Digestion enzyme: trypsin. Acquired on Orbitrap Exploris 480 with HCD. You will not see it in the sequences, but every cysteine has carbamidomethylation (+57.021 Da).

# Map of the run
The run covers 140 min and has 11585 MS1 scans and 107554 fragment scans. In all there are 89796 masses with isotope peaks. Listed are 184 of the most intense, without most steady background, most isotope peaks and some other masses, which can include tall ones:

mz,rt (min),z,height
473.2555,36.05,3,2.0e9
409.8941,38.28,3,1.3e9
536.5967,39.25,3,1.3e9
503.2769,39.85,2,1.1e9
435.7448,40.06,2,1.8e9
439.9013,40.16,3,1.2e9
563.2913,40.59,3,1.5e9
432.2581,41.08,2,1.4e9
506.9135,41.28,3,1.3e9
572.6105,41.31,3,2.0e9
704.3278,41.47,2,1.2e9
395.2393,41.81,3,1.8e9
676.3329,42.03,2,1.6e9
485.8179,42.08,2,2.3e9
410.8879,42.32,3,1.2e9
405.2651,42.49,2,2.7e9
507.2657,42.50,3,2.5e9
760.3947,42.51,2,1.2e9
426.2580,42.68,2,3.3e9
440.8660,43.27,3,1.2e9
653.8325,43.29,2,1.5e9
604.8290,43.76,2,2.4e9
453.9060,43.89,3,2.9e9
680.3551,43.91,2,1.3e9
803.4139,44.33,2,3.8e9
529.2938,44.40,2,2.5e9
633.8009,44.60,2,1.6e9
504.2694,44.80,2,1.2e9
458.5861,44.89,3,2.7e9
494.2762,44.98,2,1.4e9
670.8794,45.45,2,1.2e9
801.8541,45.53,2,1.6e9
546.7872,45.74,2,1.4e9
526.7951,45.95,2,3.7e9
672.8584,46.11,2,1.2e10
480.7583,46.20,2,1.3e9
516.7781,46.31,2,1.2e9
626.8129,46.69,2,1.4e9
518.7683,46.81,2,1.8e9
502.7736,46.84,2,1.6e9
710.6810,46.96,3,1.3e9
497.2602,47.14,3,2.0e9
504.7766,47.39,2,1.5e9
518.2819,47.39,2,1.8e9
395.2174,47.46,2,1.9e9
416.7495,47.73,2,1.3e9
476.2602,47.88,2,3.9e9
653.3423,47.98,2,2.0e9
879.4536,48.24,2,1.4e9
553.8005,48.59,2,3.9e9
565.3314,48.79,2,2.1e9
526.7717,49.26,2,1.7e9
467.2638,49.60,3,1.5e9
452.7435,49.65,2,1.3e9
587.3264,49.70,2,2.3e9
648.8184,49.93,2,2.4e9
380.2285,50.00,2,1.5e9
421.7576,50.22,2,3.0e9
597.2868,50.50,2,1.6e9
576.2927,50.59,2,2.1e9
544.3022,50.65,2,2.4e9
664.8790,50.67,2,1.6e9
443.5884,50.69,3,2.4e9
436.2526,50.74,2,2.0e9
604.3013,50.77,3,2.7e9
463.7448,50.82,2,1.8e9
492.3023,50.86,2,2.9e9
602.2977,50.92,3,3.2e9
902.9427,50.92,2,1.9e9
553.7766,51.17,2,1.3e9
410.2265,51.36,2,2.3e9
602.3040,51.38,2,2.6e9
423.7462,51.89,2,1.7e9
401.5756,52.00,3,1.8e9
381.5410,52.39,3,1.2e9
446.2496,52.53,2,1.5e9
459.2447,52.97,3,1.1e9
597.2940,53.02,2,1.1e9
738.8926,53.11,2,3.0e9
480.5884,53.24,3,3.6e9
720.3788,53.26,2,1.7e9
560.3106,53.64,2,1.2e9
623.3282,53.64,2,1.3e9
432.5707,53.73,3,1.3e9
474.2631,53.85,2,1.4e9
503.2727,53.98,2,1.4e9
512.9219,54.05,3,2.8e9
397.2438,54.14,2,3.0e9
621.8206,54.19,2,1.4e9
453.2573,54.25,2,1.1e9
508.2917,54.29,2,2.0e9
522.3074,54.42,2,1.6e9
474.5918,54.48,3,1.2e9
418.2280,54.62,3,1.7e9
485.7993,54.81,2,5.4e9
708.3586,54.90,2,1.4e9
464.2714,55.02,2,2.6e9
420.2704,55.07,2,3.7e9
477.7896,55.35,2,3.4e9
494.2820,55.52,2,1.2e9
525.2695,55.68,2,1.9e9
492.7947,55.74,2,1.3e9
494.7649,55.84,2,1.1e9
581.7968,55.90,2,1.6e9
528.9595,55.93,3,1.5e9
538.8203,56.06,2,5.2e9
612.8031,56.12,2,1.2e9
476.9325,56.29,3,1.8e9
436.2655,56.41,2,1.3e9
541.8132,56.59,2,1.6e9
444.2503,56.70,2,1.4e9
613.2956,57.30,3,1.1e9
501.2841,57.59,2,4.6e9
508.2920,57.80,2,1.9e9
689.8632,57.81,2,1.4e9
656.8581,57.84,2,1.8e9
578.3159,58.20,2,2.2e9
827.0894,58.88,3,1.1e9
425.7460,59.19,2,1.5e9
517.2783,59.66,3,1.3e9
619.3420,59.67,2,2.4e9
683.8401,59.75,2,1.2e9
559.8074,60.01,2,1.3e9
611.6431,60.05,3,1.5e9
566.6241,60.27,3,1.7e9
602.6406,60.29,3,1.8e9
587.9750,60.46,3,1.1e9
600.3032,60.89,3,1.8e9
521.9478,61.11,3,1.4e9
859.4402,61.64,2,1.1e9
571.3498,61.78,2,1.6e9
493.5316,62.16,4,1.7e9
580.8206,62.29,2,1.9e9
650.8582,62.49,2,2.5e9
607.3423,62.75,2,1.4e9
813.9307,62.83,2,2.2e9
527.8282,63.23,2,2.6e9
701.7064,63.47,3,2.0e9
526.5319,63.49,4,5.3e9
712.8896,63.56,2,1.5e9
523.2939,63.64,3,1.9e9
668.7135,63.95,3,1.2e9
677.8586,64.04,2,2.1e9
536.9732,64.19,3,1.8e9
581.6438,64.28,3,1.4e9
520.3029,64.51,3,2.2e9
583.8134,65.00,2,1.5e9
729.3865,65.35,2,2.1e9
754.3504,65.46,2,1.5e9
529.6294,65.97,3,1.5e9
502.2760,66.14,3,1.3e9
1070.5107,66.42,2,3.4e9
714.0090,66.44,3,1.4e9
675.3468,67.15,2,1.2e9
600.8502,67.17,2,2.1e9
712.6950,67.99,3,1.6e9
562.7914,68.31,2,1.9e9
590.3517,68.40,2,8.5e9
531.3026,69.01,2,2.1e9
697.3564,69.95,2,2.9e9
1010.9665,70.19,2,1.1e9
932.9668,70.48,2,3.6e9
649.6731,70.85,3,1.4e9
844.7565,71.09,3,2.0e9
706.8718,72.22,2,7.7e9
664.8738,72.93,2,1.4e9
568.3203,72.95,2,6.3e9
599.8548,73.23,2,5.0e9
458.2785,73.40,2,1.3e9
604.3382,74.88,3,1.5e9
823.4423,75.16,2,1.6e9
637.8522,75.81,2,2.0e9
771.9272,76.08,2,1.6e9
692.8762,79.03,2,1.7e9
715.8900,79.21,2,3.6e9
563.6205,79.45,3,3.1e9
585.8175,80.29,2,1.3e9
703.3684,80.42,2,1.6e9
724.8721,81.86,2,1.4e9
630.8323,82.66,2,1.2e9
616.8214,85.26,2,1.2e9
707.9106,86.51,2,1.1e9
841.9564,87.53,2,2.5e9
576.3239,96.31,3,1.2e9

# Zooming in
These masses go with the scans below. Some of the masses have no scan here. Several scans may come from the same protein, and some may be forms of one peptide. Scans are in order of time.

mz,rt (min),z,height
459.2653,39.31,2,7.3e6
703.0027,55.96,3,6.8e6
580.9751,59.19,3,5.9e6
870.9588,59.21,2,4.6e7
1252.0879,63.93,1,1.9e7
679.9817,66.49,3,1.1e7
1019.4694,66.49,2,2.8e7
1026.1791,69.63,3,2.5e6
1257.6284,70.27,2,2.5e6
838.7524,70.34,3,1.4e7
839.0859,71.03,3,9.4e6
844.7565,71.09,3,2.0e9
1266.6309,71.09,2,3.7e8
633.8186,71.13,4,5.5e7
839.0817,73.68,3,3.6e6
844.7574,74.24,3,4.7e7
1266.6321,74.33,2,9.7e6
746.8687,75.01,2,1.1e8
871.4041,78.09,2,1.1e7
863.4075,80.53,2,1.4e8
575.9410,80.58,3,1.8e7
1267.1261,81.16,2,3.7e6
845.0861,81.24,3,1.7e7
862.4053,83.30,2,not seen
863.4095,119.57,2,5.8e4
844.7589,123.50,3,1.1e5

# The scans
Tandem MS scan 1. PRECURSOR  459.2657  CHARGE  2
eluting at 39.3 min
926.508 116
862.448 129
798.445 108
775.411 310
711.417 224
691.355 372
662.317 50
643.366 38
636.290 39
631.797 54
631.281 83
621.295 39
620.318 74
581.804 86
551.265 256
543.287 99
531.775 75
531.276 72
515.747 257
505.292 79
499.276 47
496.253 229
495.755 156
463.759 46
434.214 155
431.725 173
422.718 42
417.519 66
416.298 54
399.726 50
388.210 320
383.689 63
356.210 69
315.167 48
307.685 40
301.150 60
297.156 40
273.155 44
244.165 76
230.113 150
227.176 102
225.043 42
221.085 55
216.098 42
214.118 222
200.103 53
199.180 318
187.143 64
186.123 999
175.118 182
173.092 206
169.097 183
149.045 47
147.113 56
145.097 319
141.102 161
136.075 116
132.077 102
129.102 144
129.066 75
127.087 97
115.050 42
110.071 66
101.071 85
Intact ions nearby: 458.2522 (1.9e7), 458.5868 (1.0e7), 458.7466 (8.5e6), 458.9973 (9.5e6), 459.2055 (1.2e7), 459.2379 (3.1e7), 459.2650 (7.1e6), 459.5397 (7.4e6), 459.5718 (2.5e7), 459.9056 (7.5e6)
Interpreted peaks: 147.113 (y1); 505.292 (y4); 620.318 (y5); 691.355 (y6); 227.176 (b2); 129.102 (y1-H2O); 199.180 (a2)
First choice: LIADAMRK
Confidence in the match: 0.90
Protein: Chaperonin GroEL (groL, A0A139LU47, Bacteroides intestinalis)
Further peaks fit a co-eluting peptide: NVTAGASPM(ox)DIKR, 3+, precursor 459.24. Ions: 175.118 (y1); 214.118 (b2); 315.167 (b3); 416.298 (y3); 775.411 (y6); 862.448 (y7)

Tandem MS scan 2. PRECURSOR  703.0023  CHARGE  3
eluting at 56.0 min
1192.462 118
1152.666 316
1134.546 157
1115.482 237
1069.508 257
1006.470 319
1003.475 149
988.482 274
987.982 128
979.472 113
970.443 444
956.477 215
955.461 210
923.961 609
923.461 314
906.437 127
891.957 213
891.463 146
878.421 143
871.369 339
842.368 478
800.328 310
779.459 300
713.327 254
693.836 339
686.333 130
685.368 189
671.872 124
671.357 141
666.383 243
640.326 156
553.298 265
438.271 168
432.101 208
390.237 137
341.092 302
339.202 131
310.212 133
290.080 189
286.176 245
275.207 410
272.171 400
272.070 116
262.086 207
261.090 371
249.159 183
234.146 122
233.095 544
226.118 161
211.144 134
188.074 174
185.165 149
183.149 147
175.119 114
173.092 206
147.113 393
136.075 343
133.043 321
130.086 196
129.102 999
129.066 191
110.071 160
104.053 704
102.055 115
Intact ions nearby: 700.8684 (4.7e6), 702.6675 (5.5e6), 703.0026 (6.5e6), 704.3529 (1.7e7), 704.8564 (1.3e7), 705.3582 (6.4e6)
Interpreted peaks: 147.113 (y1); 275.207 (y2); 390.237 (y3); 553.298 (y4); 666.383 (y5); 779.459 (y6); 1152.666 (y9); 923.461 (y14++); 987.982 (y15++); 261.090 (b2); 129.102 (y1-H2O); 130.086 (y1-NH3); 891.463 (y14-CH4SO++); 979.472 (y15-NH3++); 233.095 (a2); 102.055 (imm E); 104.053 (imm M); 133.043 (imm C(cam)); 136.075 (imm Y); 891.957 (y14-CH4SO++ M+1); 923.961 (y14++ M+1); 988.482 (y15++ M+1)
First choice: MECEM(ox)EKPYILIYDKK selected as M+1
Confidence in the match: 0.99
Protein: Chaperonin GroEL (groL, A0A139LU47, Bacteroides intestinalis)

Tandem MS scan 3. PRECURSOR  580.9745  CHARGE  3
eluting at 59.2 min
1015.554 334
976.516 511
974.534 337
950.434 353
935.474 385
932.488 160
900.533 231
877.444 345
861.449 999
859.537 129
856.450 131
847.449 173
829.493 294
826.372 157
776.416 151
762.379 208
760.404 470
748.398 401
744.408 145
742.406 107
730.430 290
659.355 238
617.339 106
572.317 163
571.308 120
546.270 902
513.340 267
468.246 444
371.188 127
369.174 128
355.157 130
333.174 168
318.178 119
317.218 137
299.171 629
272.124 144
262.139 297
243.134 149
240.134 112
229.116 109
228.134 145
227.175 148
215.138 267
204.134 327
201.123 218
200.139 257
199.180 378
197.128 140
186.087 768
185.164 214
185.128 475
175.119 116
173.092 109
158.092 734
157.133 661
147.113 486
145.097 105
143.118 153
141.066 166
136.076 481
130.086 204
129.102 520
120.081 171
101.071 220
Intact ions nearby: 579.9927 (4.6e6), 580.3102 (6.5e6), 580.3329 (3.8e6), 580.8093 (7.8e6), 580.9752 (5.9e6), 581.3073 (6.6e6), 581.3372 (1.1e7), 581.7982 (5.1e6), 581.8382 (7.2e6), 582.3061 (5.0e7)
Interpreted peaks: 147.113 (y1); 204.134 (y2); 317.218 (y3); 513.340 (y5); 742.406 (y7); 856.450 (y8); 243.134 (b2); 371.188 (b3); 129.102 (y1-H2O); 130.086 (y1-NH3); 215.138 (a2); 101.071 (imm Q)
First choice: IEQVASVSANNDPVIGK
Confidence in the match: 0.90
Protein: Chaperonin GroEL (groL, A0A139LU47, Bacteroides intestinalis)
Further peaks fit a co-eluting peptide: NALTTLPMGGGK, 2+, precursor 580.31. Ions: 186.087 (b2); 299.171 (b3); 318.178 (y4); 546.270 (y6); 659.355 (y7); 760.404 (y8); 861.449 (y9); 974.534 (y10)

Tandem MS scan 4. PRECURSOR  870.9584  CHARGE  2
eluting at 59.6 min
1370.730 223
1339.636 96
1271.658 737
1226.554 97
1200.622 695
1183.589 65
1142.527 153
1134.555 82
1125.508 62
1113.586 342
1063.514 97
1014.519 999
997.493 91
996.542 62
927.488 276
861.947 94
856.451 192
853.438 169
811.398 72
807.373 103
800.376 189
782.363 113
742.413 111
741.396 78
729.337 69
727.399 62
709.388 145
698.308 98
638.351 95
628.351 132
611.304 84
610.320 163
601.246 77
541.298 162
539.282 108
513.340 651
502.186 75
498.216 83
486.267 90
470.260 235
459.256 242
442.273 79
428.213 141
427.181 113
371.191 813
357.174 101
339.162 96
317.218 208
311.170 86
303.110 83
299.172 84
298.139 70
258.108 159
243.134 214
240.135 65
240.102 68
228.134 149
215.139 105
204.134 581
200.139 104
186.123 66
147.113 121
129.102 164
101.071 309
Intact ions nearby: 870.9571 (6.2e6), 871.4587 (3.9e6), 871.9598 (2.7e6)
The same neutral mass as scan 3, in a different charge state and at about the same time. The peaks in common include that scan's b2, b3, y1, y2, y3, y5, y7 and y8.
Interpreted peaks: 147.113 (y1); 204.134 (y2); 317.218 (y3); 513.340 (y5); 742.413 (y7); 856.451 (y8); 927.488 (y9); 1014.519 (y10); 1113.586 (y11); 1200.622 (y12); 1271.658 (y13); 1370.730 (y14); 243.134 (b2); 371.191 (b3); 470.260 (b4); 541.298 (b5); 727.399 (b7); 129.102 (y1-H2O); 186.123 (y2-H2O); 997.493 (y10-NH3); 1183.589 (y12-NH3); 610.320 (b6-H2O); 611.304 (b6-NH3); 709.388 (b7-H2O); 215.139 (a2); 861.947 (p-H2O++); 200.139 (int(QV-CO)); 228.134 (int(QV)); 258.108 (int(EQ)); 299.172 (int(QVA)); 357.174 (int(EQV)); 428.213 (int(EQVA)); 101.071 (imm Q)
First choice: IEQVASVSANNDPVIGK
Confidence in the match: 0.99
Protein: Chaperonin GroEL (groL, A0A139LU47, Bacteroides intestinalis)

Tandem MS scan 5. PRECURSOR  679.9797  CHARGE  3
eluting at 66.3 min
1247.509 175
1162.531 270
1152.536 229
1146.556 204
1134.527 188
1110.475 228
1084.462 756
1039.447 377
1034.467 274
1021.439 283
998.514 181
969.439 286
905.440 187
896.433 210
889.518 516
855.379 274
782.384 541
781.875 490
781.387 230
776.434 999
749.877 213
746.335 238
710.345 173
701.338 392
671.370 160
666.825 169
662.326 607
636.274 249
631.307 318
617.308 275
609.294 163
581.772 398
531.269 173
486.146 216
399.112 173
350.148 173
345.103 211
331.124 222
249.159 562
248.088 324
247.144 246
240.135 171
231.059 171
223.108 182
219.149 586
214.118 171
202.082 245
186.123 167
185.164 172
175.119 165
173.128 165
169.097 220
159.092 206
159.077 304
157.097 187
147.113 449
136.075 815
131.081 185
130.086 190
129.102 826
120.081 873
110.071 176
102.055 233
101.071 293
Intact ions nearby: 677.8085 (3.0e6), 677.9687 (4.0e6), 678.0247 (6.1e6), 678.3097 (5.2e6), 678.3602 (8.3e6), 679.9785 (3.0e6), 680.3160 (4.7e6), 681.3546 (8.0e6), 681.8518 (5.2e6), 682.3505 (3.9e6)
Interpreted peaks: 248.088 (y2); 157.097 (b2); 905.440 (b8); 1162.531 (b10); 581.772 (b10++); 631.307 (b11++); 666.825 (b12++); 710.345 (b13++); 231.059 (y2-NH3); 345.103 (y3-NH3); 701.338 (b13-H2O++); 129.102 (a2); 101.071 (imm Q); 102.055 (imm E); 136.075 (imm Y)
First choice: VGDNYDKIEQVASVSANND
Confidence in the match: 0.90
Protein: Chaperonin GroEL (groL, A0A139LU47, Bacteroides intestinalis)

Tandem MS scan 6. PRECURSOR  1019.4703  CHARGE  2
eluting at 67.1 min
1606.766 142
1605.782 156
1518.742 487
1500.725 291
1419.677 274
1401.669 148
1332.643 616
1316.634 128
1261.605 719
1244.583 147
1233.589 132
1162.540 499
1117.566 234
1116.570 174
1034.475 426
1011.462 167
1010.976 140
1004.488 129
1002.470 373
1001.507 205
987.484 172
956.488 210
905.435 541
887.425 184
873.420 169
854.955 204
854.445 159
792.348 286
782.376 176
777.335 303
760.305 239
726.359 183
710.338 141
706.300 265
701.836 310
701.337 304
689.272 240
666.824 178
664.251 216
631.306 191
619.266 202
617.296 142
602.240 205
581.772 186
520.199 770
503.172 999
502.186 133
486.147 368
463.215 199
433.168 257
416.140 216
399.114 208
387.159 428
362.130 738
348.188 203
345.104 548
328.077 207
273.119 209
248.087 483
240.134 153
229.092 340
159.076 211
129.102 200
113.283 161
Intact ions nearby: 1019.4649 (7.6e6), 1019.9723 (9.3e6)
Same neutral mass as scan 5, in a different charge state. Shared peaks include that scan's b8, b10, b10++, b11++, b12++, b13++ and y2.
Interpreted peaks: 248.087 (y2); 362.130 (y3); 433.168 (y4); 520.199 (y5); 619.266 (y6); 706.300 (y7); 777.335 (y8); 664.251 (b6); 792.348 (b7); 905.435 (b8); 1034.475 (b9); 1162.540 (b10); 581.772 (b10++); 1261.605 (b11); 631.306 (b11++); 1332.643 (b12); 666.824 (b12++); 1419.677 (b13); 710.338 (b13++); 1518.742 (b14); 1605.782 (b15); 345.104 (y3-NH3); 416.140 (y4-NH3); 502.186 (y5-H2O); 503.172 (y5-NH3); 602.240 (y6-NH3); 689.272 (y7-NH3); 760.305 (y8-NH3); 887.425 (b8-H2O); 1244.583 (b11-NH3); 1401.669 (b13-H2O); 701.337 (b13-H2O++); 1500.725 (b14-H2O); 129.102 (a2); 159.076 (int(AS)); 229.092 (int(NN)); 273.119 (int(SAN)); 387.159 (int(SANN)); 701.836 (b13-H2O++ M+1)
First choice: VGDNYDKIEQVASVSANND
Confidence in the match: 0.99
Protein: Chaperonin GroEL (groL, A0A139LU47, Bacteroides intestinalis)

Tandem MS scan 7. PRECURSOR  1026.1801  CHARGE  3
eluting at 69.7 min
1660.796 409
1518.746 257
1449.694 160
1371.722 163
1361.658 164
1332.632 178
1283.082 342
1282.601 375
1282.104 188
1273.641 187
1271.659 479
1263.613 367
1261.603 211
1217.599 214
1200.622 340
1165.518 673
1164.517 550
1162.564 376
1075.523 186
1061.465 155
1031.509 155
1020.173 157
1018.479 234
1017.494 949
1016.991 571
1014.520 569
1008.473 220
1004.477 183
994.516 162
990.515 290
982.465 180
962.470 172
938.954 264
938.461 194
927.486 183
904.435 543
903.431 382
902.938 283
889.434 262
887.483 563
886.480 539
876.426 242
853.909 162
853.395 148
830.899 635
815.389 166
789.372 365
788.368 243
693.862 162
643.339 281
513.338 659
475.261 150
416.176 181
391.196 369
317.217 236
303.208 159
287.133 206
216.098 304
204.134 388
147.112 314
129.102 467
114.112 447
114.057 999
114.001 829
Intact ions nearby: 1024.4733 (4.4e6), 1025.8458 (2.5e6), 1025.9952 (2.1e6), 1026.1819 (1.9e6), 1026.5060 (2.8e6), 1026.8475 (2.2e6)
Interpreted peaks: 147.112 (y1); 204.134 (y2); 317.217 (y3); 513.338 (y5); 927.486 (y9); 1014.520 (y10); 1200.622 (y12); 1271.659 (y13); 216.098 (b2); 287.133 (b3); 416.176 (b4); 643.339 (b6); 815.389 (b8); 789.372 (b14++); 902.938 (b16++); 938.461 (b17++); 1031.509 (b19++); 1282.104 (b24++); 129.102 (y1-H2O); 1020.173 (p-NH3+++); 1282.601 (b24++ M+1)
First choice: SQAEKVGDNYDKIEQVASVSANNDPVIGK selected as M+1
Confidence in the match: 0.60
Competing matches: SQAEKVGDNYDKIEQ(deam)VASVSANNDPVIGK, 0.15; SQAEKVGDN(deam)YDKIEQVASVSANNDPVIGK, 0.10; none of these, 0.15
Protein: Chaperonin GroEL (groL, A0A139LU47, Bacteroides intestinalis)

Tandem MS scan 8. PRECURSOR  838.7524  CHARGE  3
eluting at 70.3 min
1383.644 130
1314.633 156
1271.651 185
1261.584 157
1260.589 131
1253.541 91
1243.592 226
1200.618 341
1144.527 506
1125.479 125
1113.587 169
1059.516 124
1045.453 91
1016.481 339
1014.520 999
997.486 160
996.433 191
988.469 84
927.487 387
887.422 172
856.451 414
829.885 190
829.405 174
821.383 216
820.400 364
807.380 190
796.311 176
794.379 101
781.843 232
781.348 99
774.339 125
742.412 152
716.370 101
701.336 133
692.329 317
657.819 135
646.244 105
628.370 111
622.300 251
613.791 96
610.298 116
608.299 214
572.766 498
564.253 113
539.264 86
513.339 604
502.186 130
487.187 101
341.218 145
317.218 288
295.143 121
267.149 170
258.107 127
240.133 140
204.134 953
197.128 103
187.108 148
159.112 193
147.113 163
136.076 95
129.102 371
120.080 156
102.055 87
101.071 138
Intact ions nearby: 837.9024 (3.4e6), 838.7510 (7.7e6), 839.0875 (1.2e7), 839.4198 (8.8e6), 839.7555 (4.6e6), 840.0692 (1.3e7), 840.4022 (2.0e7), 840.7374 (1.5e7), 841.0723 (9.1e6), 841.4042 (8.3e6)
Interpreted peaks: 147.113 (y1); 204.134 (y2); 317.218 (y3); 159.112 (y3++); 513.339 (y5); 628.370 (y6); 742.412 (y7); 856.451 (y8); 927.487 (y9); 1014.520 (y10); 1113.587 (y11); 1200.618 (y12); 1271.651 (y13); 646.244 (b6); 774.339 (b7); 887.422 (b8); 1144.527 (b10); 572.766 (b10++); 1243.592 (b11); 622.300 (b11++); 1314.633 (b12); 657.819 (b12++); 701.336 (b13++); 794.379 (b15++); 187.108 (y2-NH3); 997.486 (y10-NH3); 564.253 (b10-NH3++); 613.791 (b11-NH3++); 1383.644 (b13-H2O); 692.329 (b13-H2O++); 821.383 (b16-NH3++); 129.102 (a2); 197.128 (int(PV)); 258.107 (int(EQ)); 101.071 (imm Q); 102.055 (imm E); 136.076 (imm Y)
First choice: VGDNYD(-h2o)KIEQVASVSANNDPVIGK
Confidence in the match: 0.40
Competing matches: VGD(-h2o)NYDKIEQVASVSANNDPVIGK, 0.40; none of these, 0.20
Localization is not certain.
Protein: Chaperonin GroEL (groL, A0A139LU47, Bacteroides intestinalis)

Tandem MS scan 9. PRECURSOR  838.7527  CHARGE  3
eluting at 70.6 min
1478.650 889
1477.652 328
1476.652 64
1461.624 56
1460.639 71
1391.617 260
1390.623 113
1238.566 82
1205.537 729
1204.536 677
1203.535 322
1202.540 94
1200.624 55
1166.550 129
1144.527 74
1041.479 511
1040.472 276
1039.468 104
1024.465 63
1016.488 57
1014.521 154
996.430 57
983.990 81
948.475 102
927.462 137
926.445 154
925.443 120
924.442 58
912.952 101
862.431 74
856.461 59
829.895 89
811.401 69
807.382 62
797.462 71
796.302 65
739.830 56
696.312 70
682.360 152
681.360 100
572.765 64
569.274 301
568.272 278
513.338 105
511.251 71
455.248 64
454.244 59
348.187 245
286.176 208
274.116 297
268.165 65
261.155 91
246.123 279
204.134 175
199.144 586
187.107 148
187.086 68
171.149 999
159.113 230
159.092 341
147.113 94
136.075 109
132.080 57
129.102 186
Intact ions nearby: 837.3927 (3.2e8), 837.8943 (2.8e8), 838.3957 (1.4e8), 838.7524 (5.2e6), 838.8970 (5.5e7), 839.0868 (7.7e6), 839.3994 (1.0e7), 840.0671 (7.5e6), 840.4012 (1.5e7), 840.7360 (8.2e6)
Interpreted peaks: 147.113 (y1); 204.134 (y2); 159.113 (y3++); 513.338 (y5); 1014.521 (y10); 1200.624 (y12); 1144.527 (b10); 572.765 (b10++); 187.107 (y2-NH3); 1041.479 (b20-NH3++); 129.102 (a2); 136.075 (imm Y)
First choice: VGDNYD(-h2o)KIEQVASVSANNDPVIGK
Confidence in the match: 0.15
Competing matches: VGD(-h2o)NYDKIEQVASVSANNDPVIGK, 0.15; VGDNYDKIE(-h2o)QVASVSANNDPVIGK, 0.10; none of these, 0.60
Localization is not certain.
Protein: Chaperonin GroEL (groL, A0A139LU47, Bacteroides intestinalis), if the peptide is right

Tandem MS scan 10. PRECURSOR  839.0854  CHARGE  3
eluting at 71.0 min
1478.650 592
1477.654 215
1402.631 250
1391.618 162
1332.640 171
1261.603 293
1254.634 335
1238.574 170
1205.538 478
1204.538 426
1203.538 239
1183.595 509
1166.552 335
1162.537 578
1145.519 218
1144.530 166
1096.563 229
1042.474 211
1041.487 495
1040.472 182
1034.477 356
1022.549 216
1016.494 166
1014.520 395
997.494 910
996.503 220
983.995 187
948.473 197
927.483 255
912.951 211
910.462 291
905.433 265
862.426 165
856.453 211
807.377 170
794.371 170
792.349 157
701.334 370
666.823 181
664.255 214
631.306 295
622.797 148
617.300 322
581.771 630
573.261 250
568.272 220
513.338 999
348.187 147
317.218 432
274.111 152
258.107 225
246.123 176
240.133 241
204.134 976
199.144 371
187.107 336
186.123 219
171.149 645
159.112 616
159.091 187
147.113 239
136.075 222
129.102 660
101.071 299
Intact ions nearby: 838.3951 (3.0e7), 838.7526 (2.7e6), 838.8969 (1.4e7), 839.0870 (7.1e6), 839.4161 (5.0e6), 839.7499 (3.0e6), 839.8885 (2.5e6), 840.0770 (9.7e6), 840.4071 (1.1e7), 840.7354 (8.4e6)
Interpreted peaks: none
First choice: no reliable match

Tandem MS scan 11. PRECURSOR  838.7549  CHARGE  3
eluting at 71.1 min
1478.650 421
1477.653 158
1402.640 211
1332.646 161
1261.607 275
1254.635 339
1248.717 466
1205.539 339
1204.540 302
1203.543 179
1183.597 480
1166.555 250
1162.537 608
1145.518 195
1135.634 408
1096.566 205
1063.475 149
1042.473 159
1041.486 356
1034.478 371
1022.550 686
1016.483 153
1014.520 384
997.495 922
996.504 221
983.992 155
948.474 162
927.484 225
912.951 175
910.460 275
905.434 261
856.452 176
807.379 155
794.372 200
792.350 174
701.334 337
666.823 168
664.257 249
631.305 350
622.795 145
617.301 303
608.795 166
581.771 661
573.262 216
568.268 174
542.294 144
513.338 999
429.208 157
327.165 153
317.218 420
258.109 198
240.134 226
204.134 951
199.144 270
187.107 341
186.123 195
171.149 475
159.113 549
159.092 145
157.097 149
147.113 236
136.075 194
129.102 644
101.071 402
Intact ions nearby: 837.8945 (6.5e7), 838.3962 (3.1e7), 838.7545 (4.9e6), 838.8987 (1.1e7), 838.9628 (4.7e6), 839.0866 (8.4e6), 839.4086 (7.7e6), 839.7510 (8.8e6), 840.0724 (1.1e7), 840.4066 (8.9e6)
Relative to scan 6, the neutral mass is about 476.32 Da heavier. Shared peaks include scan 6's b8, b9, b10, b10++, b11, b11++, b12 and b12++.
Interpreted peaks: 147.113 (y1); 204.134 (y2); 317.218 (y3); 159.113 (y3++); 513.338 (y5); 856.452 (y8); 927.484 (y9); 1014.520 (y10); 157.097 (b2); 664.257 (b6); 792.350 (b7); 905.434 (b8); 1034.478 (b9); 1162.537 (b10); 581.771 (b10++); 1261.607 (b11); 631.305 (b11++); 1332.646 (b12); 666.823 (b12++); 701.334 (b13++); 186.123 (y2-H2O); 187.107 (y2-NH3); 910.460 (y9-NH3); 996.504 (y10-H2O); 997.495 (y10-NH3); 1096.566 (y11-NH3); 1145.518 (b10-NH3); 573.262 (b10-NH3++); 622.795 (b11-NH3++); 129.102 (a2); 240.134 (int(VAS(-h2o))); 258.109 (int(EQ)); 327.165 (int(AS(-h2o)VS)); 101.071 (imm Q); 136.075 (imm Y)
First choice: VGDNYDKIEQVAS(-h2o)VSANNDPVIGK
Confidence in the match: 0.90
Protein: Chaperonin GroEL (groL, A0A139LU47, Bacteroides intestinalis)

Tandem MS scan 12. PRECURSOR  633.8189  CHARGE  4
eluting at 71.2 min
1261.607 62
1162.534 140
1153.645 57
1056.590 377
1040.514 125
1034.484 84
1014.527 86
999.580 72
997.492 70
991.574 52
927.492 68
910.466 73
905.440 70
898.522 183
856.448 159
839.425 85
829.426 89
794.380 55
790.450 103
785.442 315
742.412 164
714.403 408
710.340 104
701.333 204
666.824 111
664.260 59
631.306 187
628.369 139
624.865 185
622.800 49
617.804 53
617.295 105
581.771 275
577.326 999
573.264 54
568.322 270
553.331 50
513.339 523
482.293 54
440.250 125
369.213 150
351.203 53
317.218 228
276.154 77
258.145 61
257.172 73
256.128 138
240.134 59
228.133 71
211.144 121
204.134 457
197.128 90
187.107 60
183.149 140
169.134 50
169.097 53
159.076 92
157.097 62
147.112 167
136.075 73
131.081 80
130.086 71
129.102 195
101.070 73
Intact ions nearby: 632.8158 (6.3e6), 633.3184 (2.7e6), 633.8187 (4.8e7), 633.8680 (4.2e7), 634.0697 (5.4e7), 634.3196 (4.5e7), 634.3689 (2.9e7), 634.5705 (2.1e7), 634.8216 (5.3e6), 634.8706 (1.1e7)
Compared with scan 11, the neutral mass is about 18.00 Da heavier. Shared peaks include that scan's b12++, y1, y2, y3, y5, y8, y9 and y10. Shifted by that mass, divided by the ion's charge: scan 11's b13++ to 710.340.
Interpreted peaks: 147.112 (y1); 204.134 (y2); 317.218 (y3); 513.339 (y5); 257.172 (y5++); 628.369 (y6); 742.412 (y7); 856.448 (y8); 927.492 (y9); 1014.527 (y10); 157.097 (b2); 664.260 (b6); 905.440 (b8); 1034.484 (b9); 1162.534 (b10); 581.771 (b10++); 1261.607 (b11); 631.306 (b11++); 666.824 (b12++); 710.340 (b13++); 130.086 (y1-NH3); 187.107 (y2-NH3); 839.425 (y8-NH3); 910.466 (y9-NH3); 997.492 (y10-NH3); 573.264 (b10-NH3++); 622.800 (b11-NH3++); 701.333 (b13-H2O++); 794.380 (b15-H2O++); 129.102 (a2); 131.081 (int(AS-CO)); 159.076 (int(AS)); 169.134 (int(PV-CO)); 197.128 (int(PV)); 228.133 (int(QV)); 240.134 (int(VAS-H2O)); 258.145 (int(VAS)); 101.070 (imm Q); 136.075 (imm Y)
First choice: VGDNYDKIEQVASVSANNDPVIGK
Confidence in the match: 0.99
Protein: Chaperonin GroEL (groL, A0A139LU47, Bacteroides intestinalis)
Further peaks fit a co-eluting peptide: LPGTLAPELVEK, 2+, precursor 633.87. Ions: 211.144 (b2); 276.154 (y2); 369.213 (b4); 553.331 (b6); 714.403 (y6); 785.442 (y7); 898.522 (y8); 991.574 (b10); 1056.590 (y10); 1153.645 (y11)

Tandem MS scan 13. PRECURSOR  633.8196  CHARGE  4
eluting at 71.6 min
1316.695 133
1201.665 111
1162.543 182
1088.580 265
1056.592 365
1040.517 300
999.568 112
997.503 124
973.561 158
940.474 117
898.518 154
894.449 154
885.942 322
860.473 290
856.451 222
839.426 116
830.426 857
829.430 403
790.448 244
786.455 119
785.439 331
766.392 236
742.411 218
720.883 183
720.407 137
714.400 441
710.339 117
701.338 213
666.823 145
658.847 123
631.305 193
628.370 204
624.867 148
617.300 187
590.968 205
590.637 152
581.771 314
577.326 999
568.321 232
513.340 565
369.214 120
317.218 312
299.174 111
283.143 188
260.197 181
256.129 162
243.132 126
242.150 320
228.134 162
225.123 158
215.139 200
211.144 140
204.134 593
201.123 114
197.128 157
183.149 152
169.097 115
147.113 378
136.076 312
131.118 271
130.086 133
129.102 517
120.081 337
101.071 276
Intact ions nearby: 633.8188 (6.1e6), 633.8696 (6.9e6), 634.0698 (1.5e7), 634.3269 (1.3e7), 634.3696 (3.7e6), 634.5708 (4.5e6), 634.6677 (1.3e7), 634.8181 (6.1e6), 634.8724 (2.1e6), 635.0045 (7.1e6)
Same precursor as scan 12 and at about the same time. Recurring here: that scan's b13++, y1, y2, y3, y5, y6, y7 and y8.
Interpreted peaks: 147.113 (y1); 204.134 (y2); 317.218 (y3); 513.340 (y5); 628.370 (y6); 742.411 (y7); 856.451 (y8); 1162.543 (b10); 581.771 (b10++); 631.305 (b11++); 666.823 (b12++); 710.339 (b13++); 130.086 (y1-NH3); 839.426 (y8-NH3); 997.503 (y10-NH3); 701.338 (b13-H2O++); 129.102 (a2); 299.174 (int(QVA)); 101.071 (imm Q); 136.076 (imm Y)
First choice: VGDNYDKIEQVASVSANNDPVIGK
Confidence in the match: 0.90
Protein: Chaperonin GroEL (groL, A0A139LU47, Bacteroides intestinalis)
Further peaks fit a co-eluting peptide: LPGTLAPELVEK, 2+, precursor 633.87. Ions: 211.144 (b2); 369.214 (b4); 714.400 (y6); 785.439 (y7); 898.518 (y8); 999.568 (y9); 1056.592 (y10)

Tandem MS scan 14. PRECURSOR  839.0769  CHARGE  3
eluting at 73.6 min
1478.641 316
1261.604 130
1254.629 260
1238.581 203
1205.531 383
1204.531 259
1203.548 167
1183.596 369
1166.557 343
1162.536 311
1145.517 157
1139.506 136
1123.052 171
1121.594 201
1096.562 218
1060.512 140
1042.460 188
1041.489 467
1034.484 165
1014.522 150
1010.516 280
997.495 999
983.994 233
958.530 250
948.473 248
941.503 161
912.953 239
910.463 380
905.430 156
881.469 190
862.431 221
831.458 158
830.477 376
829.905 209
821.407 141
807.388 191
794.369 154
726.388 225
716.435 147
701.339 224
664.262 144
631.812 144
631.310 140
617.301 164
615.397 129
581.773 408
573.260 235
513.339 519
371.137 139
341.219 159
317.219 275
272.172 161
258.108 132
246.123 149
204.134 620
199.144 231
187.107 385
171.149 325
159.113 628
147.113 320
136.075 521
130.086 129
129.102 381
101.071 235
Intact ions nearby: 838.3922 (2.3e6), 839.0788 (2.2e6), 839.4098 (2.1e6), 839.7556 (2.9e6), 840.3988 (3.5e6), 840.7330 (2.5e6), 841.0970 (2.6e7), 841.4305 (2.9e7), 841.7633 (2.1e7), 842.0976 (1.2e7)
Interpreted peaks: 147.113 (y1); 204.134 (y2); 317.219 (y3); 159.113 (y3++); 513.339 (y5); 910.463 (y9); 997.495 (y10); 1096.562 (y11); 1183.596 (y12); 1254.629 (y13); 664.262 (b6); 905.430 (b8); 1034.484 (b9); 1162.536 (b10); 581.773 (b10++); 1261.604 (b11); 631.310 (b11++); 130.086 (y1-NH3); 187.107 (y2-NH3); 821.407 (y8-H2O); 1166.557 (y12-NH3); 1145.517 (b10-NH3); 573.260 (b10-NH3++); 701.339 (b13-H2O++); 829.905 (b16-H2O++); 129.102 (a2); 258.108 (int(EQ)); 101.071 (imm Q); 136.075 (imm Y); 631.812 (b11++ M+1)
First choice: VGDNYDKIEQVASVSANN(-nh3)DPVIGK
Confidence in the match: 0.35
Competing matches: VGDNYDKIEQVASVSAN(-nh3)NDPVIGK, 0.35; none of these, 0.30
Localization is not certain.
Protein: Chaperonin GroEL (groL, A0A139LU47, Bacteroides intestinalis), if the peptide is right

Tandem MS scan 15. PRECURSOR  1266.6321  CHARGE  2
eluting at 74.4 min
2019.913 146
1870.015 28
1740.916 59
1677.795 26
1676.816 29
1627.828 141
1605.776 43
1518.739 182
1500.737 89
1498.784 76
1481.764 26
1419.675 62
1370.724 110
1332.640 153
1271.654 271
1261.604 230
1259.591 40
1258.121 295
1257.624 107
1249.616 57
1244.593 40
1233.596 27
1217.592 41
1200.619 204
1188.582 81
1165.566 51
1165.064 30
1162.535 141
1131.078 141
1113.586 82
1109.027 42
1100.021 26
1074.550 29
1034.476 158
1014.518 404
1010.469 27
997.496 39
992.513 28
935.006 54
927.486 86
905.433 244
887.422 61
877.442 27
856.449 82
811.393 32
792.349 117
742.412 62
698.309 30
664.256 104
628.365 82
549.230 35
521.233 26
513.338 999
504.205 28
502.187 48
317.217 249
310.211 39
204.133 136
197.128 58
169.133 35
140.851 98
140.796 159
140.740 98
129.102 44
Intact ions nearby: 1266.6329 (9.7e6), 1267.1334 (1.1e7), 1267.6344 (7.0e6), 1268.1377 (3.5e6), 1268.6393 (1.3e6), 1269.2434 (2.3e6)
The same neutral mass as scan 13, at another charge, but 3 min later. Recurring here: scan 13's b10, y2, y3, y5, y6, y7 and y8.
Interpreted peaks: 204.133 (y2); 317.217 (y3); 513.338 (y5); 628.365 (y6); 742.412 (y7); 856.449 (y8); 927.486 (y9); 1014.518 (y10); 1113.586 (y11); 1200.619 (y12); 1271.654 (y13); 1370.724 (y14); 1498.784 (y15); 1627.828 (y16); 1740.916 (y17); 935.006 (y18++); 992.513 (y19++); 1131.078 (y21++); 1188.582 (y22++); 549.230 (b5); 664.256 (b6); 792.349 (b7); 905.433 (b8); 1034.476 (b9); 1162.535 (b10); 1261.604 (b11); 1332.640 (b12); 1419.675 (b13); 1518.739 (b14); 1605.776 (b15); 1676.816 (b16); 2019.913 (b19); 1010.469 (b19++); 1165.064 (b22++); 997.496 (y10-NH3); 1481.764 (y15-NH3); 887.422 (b8-H2O); 1500.737 (b14-H2O); 129.102 (a2); 521.233 (a5); 877.442 (a8); 1257.624 (p-H2O++); 1258.121 (p-NH3++); 169.133 (int(PV-CO)); 197.128 (int(PV)); 310.211 (int(PVI)); 1165.566 (b22++ M+1)
First choice: VGDNYDKIEQVASVSANNDPVIGK
Confidence in the match: 0.99
Protein: Chaperonin GroEL (groL, A0A139LU47, Bacteroides intestinalis)

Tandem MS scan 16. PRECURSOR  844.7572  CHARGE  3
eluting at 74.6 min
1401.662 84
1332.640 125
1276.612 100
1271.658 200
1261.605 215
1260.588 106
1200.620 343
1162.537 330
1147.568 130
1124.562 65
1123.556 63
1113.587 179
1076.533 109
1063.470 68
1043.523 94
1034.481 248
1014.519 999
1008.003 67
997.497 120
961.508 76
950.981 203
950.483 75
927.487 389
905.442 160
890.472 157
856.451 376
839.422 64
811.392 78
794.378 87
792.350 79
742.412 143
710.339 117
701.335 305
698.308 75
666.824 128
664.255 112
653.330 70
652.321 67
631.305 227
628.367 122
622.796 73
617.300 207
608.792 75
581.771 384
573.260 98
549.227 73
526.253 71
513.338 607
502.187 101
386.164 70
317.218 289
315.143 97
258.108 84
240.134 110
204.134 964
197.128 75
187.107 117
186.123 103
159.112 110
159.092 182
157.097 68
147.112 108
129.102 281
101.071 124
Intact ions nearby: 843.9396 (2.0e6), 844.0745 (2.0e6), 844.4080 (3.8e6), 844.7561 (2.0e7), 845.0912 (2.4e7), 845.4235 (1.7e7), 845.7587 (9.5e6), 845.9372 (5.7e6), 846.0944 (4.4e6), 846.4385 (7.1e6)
The same neutral mass as scan 15, at another charge and at about the same time. Recurring here: scan 15's y6, y7, y8, y9, y10, y11, y12 and y13.
Interpreted peaks: 147.112 (y1); 204.134 (y2); 317.218 (y3); 159.112 (y3++); 513.338 (y5); 628.367 (y6); 742.412 (y7); 856.451 (y8); 927.487 (y9); 1014.519 (y10); 1113.587 (y11); 1200.620 (y12); 1271.658 (y13); 157.097 (b2); 386.164 (b4); 549.227 (b5); 664.255 (b6); 792.350 (b7); 905.442 (b8); 1034.481 (b9); 1162.537 (b10); 581.771 (b10++); 1261.605 (b11); 631.305 (b11++); 1332.640 (b12); 666.824 (b12++); 710.339 (b13++); 186.123 (y2-H2O); 187.107 (y2-NH3); 839.422 (y8-NH3); 997.497 (y10-NH3); 573.260 (b10-NH3++); 622.796 (b11-NH3++); 1401.662 (b13-H2O); 701.335 (b13-H2O++); 794.378 (b15-H2O++); 129.102 (a2); 197.128 (int(PV)); 258.108 (int(EQ)); 101.071 (imm Q)
First choice: VGDNYDKIEQVASVSANNDPVIGK
Confidence in the match: 0.99
Protein: Chaperonin GroEL (groL, A0A139LU47, Bacteroides intestinalis)

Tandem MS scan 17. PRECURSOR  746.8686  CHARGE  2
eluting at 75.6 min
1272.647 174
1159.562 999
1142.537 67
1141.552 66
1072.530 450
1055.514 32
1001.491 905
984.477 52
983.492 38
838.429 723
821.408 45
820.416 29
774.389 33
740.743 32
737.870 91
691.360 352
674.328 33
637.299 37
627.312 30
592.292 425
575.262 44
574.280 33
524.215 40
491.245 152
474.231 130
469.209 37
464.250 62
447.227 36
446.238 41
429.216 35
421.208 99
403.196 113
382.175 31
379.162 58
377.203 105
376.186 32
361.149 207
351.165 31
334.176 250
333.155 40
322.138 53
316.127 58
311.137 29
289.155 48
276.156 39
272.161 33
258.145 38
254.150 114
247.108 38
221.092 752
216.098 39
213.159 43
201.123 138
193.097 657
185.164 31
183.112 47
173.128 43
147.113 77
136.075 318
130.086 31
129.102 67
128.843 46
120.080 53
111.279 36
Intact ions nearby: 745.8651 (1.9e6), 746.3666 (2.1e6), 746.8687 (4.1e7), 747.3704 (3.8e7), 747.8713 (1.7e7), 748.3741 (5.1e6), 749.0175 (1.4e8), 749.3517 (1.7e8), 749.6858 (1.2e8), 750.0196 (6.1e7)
Interpreted peaks: 147.113 (y1); 276.156 (y2); 377.203 (y3); 491.245 (y4); 592.292 (y5); 691.360 (y6); 838.429 (y7); 1001.491 (y8); 1072.530 (y9); 1159.562 (y10); 1272.647 (y11); 221.092 (b2); 334.176 (b3); 421.208 (b4); 129.102 (y1-H2O); 130.086 (y1-NH3); 258.145 (y2-H2O); 574.280 (y5-H2O); 575.262 (y5-NH3); 674.328 (y6-NH3); 820.416 (y7-H2O); 821.408 (y7-NH3); 1141.552 (y10-H2O); 1142.537 (y10-NH3); 403.196 (b4-H2O); 474.231 (b5-H2O); 637.299 (b6-H2O); 984.477 (b9-H2O); 193.097 (a2); 737.870 (p-H2O++); 173.128 (int(LS-CO)); 183.112 (int(LS-H2O)); 201.123 (int(LS)); 216.098 (int(TN)); 254.150 (int(LSA-H2O)); 272.161 (int(LSA)); 311.137 (int(YF)); 322.138 (int(SAY)); 382.175 (int(AYF)); 469.209 (int(SAYF)); 120.080 (imm F); 136.075 (imm Y)
First choice: GYLSAYFVTNTEK
Confidence in the match: 0.99
Protein: Chaperonin GroEL (groL, A0A139LU47, Bacteroides intestinalis)

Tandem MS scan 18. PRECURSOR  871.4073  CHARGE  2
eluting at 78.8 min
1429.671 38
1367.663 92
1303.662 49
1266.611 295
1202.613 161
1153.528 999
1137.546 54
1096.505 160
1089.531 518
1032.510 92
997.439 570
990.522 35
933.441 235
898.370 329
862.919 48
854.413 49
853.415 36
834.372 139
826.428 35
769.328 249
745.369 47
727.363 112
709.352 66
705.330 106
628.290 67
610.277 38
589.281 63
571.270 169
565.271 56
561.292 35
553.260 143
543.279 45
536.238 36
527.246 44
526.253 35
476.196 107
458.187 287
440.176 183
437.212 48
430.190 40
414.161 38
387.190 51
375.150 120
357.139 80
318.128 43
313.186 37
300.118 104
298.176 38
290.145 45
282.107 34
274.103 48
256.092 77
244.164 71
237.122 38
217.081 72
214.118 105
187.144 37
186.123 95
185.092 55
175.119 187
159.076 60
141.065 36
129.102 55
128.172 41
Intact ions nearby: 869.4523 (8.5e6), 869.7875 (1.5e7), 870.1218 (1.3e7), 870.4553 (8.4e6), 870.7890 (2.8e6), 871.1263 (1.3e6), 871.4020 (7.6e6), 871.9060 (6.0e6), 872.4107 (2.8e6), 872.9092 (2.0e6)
Interpreted peaks: 175.119 (y1); 290.145 (y2); 437.212 (y3); 565.271 (y4); 769.328 (y6); 898.370 (y7); 997.439 (y8); 1096.505 (y9); 1153.528 (y10); 1266.611 (y11); 1367.663 (y12); 159.076 (b2); 274.103 (b3); 375.150 (b4); 476.196 (b5); 589.281 (b6); 745.369 (b8); 705.330 (y6-CH4SO); 834.372 (y7-CH4SO); 933.441 (y8-CH4SO); 1032.510 (y9-CH4SO); 1089.531 (y10-CH4SO); 1202.613 (y11-CH4SO); 1303.662 (y12-CH4SO); 141.065 (b2-H2O); 256.092 (b3-H2O); 357.139 (b4-H2O); 458.187 (b5-H2O); 571.270 (b6-H2O); 628.290 (b7-H2O); 727.363 (b8-H2O); 826.428 (b9-H2O); 217.081 (int(TD)); 300.118 (int(TDT-H2O)); 318.128 (int(TDT))
First choice: GTDTTIGVVEGM(ox)QFDR
Confidence in the match: 0.99
Protein: Chaperonin GroEL (groL, A0A139LU47, Bacteroides intestinalis)

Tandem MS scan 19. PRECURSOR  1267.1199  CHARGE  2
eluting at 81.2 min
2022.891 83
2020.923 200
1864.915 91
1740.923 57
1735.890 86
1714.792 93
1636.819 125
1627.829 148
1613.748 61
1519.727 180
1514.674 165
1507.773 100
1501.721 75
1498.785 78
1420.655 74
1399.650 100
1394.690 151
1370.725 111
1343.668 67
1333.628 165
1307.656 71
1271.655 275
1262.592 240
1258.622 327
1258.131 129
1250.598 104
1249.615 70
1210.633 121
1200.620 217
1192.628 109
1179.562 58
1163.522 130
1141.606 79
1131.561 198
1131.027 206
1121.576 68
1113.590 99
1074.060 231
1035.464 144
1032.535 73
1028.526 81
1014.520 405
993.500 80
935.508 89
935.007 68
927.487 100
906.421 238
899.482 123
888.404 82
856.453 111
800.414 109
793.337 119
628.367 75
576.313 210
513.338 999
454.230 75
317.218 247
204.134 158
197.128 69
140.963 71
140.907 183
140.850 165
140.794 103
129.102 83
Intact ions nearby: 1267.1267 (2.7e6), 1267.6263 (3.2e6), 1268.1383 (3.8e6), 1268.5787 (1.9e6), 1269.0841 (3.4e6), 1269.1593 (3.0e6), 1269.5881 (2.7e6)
Against scan 16, this peptide measures about 0.98 Da heavier. Recurring here: scan 16's y5, y6, y8, y9, y10, y11, y12 and y13. Shifted by that mass: scan 16's b7 to 793.337, b8 to 906.421, b9 to 1035.464, b10 to 1163.522, b11 to 1262.592.
Interpreted peaks: 204.134 (y2); 317.218 (y3); 513.338 (y5); 628.367 (y6); 856.453 (y8); 927.487 (y9); 1014.520 (y10); 1113.590 (y11); 1200.620 (y12); 1271.655 (y13); 1370.725 (y14); 1498.785 (y15); 1627.829 (y16); 1740.923 (y17); 935.007 (y18++); 1074.060 (y20++); 1131.561 (y21++); 793.337 (b7); 906.421 (b8); 1035.464 (b9); 1163.522 (b10); 1262.592 (b11); 1333.628 (b12); 1420.655 (b13); 1519.727 (b14); 2020.923 (b19); 888.404 (b8-H2O); 1501.721 (b14-H2O); 129.102 (a2); 1258.131 (p-H2O++); 1258.622 (p-NH3++); 197.128 (int(PV)); 935.508 (y18++ M+1)
First choice: VGDN(deam)YDKIEQVASVSANNDPVIGK
Confidence in the match: 0.98
Protein: Chaperonin GroEL (groL, A0A139LU47, Bacteroides intestinalis)

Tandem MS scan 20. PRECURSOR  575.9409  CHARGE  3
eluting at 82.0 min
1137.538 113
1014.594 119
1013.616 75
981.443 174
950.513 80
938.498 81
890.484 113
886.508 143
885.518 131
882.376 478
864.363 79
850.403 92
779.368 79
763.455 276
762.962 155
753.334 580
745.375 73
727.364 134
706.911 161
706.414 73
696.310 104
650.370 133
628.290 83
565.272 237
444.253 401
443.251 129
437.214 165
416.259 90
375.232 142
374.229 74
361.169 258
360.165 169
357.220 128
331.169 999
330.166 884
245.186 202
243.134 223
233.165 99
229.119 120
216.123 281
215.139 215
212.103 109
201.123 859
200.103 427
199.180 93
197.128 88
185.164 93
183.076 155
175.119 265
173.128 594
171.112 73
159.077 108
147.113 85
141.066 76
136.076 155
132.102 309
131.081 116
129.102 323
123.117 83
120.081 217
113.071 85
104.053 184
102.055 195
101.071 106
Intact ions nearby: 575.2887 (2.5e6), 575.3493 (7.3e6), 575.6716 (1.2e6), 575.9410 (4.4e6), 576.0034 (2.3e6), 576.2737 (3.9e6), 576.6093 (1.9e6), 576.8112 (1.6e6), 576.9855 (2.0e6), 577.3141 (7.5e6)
Against scan 18, this peptide measures about 16.00 Da lighter. The peaks in common include scan 18's b2, b8, y1, y3 and y4. Shifted by that mass: that scan's y6 to 753.334, y7 to 882.376, y8 to 981.443, y10 to 1137.538.
Interpreted peaks: 175.119 (y1); 437.214 (y3); 565.272 (y4); 696.310 (y5); 753.334 (y6); 882.376 (y7); 981.443 (y8); 1137.538 (y10); 159.077 (b2); 745.375 (b8); 864.363 (y7-H2O); 141.066 (b2-H2O); 628.290 (b7-H2O); 727.364 (b8-H2O); 131.081 (a2); 101.071 (imm Q); 102.055 (imm E); 104.053 (imm M); 120.081 (imm F)
First choice: GTDTTIGVVEGMQFDR
Confidence in the match: 0.99
Protein: Chaperonin GroEL (groL, A0A139LU47, Bacteroides intestinalis)

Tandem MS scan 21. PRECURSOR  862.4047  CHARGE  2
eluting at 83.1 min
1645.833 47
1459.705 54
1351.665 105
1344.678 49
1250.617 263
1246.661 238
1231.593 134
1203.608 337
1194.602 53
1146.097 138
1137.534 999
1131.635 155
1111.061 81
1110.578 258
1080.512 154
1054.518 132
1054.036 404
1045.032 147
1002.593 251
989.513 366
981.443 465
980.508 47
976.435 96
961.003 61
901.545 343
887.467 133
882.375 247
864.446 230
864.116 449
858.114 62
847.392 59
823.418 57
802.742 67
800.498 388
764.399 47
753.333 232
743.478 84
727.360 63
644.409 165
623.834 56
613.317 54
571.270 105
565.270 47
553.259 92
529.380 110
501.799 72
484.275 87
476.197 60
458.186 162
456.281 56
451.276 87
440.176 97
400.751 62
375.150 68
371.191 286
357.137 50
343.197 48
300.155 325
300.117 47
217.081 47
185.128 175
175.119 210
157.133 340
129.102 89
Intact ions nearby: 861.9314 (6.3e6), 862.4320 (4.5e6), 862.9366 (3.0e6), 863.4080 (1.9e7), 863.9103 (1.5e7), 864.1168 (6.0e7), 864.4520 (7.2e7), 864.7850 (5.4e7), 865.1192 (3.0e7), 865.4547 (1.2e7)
Interpreted peaks: 175.119 (y1); 565.270 (y4); 375.150 (b4); 458.186 (b5); 571.270 (b6); 727.360 (b8); 357.137 (b4-H2O); 440.176 (b5-H2O); 553.259 (b6-H2O)
First choice: GTDTT(-h2o)IGVVEGM(ox)QFDR
Confidence in the match: 0.30
Competing matches: none of these, 0.70
Protein: Chaperonin GroEL (groL, A0A139LU47, Bacteroides intestinalis), if the peptide is right

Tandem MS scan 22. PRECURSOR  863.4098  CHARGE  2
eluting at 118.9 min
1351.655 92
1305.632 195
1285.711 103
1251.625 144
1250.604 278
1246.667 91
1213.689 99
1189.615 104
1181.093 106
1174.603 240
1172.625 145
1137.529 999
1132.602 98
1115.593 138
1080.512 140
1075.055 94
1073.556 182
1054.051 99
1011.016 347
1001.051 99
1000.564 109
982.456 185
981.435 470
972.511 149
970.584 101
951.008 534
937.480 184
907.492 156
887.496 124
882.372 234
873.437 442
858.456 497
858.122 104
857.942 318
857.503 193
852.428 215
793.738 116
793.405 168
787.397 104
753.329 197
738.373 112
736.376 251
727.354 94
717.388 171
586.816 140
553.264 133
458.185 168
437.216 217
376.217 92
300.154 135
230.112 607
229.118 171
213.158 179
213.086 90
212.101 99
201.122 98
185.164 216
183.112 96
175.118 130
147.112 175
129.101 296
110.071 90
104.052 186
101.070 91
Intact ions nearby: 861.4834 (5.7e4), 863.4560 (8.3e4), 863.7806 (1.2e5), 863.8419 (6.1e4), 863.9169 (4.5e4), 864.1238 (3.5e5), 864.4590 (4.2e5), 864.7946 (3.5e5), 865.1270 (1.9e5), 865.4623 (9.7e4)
Same neutral mass as scan 20, in a different charge state, but 37 min later. Recurring here: that scan's y1, y3, y6, y7, y8 and y10.
Interpreted peaks: 175.118 (y1); 437.216 (y3); 753.329 (y6); 882.372 (y7); 981.435 (y8); 1080.512 (y9); 1137.529 (y10); 1250.604 (y11); 1351.655 (y12); 458.185 (b5-H2O); 727.354 (b8-H2O); 101.070 (imm Q); 104.052 (imm M)
First choice: GTDTTIGVVEGMQFDR
Confidence in the match: 0.99
Protein: Chaperonin GroEL (groL, A0A139LU47, Bacteroides intestinalis)
Further peaks fit a co-eluting peptide: VLNDKFGILDGLMTTVHSTTATQK, 3+, precursor 864.12. Ions: 147.112 (y1); 213.158 (b2); 376.217 (y3); 717.388 (b6); 736.376 (y7); 873.437 (y8); 887.496 (b8); 972.511 (y9); 1073.556 (y10); 1172.625 (b11); 1174.603 (y11); 1285.711 (b12); 1305.632 (y12)

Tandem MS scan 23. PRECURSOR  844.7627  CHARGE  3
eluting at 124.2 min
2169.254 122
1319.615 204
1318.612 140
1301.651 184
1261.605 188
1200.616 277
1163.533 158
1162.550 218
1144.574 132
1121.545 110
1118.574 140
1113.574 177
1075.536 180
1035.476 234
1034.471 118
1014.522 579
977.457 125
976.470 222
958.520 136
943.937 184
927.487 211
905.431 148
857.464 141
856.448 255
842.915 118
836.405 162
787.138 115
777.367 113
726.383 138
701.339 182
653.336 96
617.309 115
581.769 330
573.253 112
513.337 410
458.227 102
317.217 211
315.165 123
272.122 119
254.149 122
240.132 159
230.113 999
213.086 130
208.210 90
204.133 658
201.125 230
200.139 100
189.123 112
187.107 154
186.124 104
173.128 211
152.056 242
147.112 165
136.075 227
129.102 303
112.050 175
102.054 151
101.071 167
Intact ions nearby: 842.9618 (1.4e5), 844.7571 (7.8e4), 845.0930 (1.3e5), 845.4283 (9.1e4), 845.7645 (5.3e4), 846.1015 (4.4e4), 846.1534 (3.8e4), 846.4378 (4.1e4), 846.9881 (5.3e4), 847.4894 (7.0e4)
The same precursor as scan 16, but 50 min later. Shared peaks include scan 16's y2, y3, y5, y8, y9, y10, y11 and y12.
Interpreted peaks: 147.112 (y1); 204.133 (y2); 317.217 (y3); 513.337 (y5); 856.448 (y8); 927.487 (y9); 1014.522 (y10); 1113.574 (y11); 1200.616 (y12); 272.122 (b3); 905.431 (b8); 1034.471 (b9); 581.769 (b10++); 1261.605 (b11); 186.124 (y2-H2O); 187.107 (y2-NH3); 573.253 (b10-NH3++); 701.339 (b13-H2O++); 943.937 (b18-H2O++); 129.102 (a2); 213.086 (int(DP)); 101.071 (imm Q); 102.054 (imm E); 136.075 (imm Y)
First choice: VGDNYDKIEQVASVSANNDPVIGK
Confidence in the match: 0.90
Protein: Chaperonin GroEL (groL, A0A139LU47, Bacteroides intestinalis)

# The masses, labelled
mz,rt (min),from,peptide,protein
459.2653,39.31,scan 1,LIADAMRK,groL
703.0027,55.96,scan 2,MECEM(ox)EKPYILIYDKK selected as M+1,groL
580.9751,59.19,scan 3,IEQVASVSANNDPVIGK,groL
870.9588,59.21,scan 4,IEQVASVSANNDPVIGK,groL
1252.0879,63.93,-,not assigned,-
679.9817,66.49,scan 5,VGDNYDKIEQVASVSANND,groL
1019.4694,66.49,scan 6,VGDNYDKIEQVASVSANND,groL
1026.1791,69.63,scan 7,SQAEKVGDNYDKIEQVASVSANNDPVIGK selected as M+1 (modification uncertain),groL
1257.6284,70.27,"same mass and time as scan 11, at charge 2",VGDNYDKIEQVAS(-h2o)VSANNDPVIGK,groL
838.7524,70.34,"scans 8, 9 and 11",VGDNYDKIEQVAS(-h2o)VSANNDPVIGK,groL
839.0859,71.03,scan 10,not assigned,-
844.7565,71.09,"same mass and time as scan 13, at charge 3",VGDNYDKIEQVASVSANNDPVIGK,groL
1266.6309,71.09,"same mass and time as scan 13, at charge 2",VGDNYDKIEQVASVSANNDPVIGK,groL
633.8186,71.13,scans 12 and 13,VGDNYDKIEQVASVSANNDPVIGK,groL
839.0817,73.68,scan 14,VGDNYDKIEQVASVSANN(-nh3)DPVIGK (only a guess),"groL, if the peptide is right"
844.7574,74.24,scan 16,VGDNYDKIEQVASVSANNDPVIGK,groL
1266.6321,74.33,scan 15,VGDNYDKIEQVASVSANNDPVIGK,groL
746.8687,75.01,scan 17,GYLSAYFVTNTEK,groL
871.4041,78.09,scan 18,GTDTTIGVVEGM(ox)QFDR,groL
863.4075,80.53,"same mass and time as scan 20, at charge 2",GTDTTIGVVEGMQFDR,groL
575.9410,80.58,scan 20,GTDTTIGVVEGMQFDR,groL
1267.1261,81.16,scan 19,VGDN(deam)YDKIEQVASVSANNDPVIGK,groL
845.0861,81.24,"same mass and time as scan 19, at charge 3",VGDN(deam)YDKIEQVASVSANNDPVIGK,groL
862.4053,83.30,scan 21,GTDTT(-h2o)IGVVEGM(ox)QFDR (only a guess),"groL, if the peptide is right"
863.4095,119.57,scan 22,GTDTTIGVVEGMQFDR,groL
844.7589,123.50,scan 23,VGDNYDKIEQVASVSANNDPVIGK,groL

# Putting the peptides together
- Scans 1, 2, 3, 4, 5, 6, 7, 8, 11, 12, 13, 15, 16, 17, 18, 19, 20, 22 and 23: 8 peptides of Chaperonin GroEL (groL, A0A139LU47, Bacteroides intestinalis). These scans cover residues 132-168 and 182-226 of its 545 residues. Scans 9, 14 and 21 may belong here too.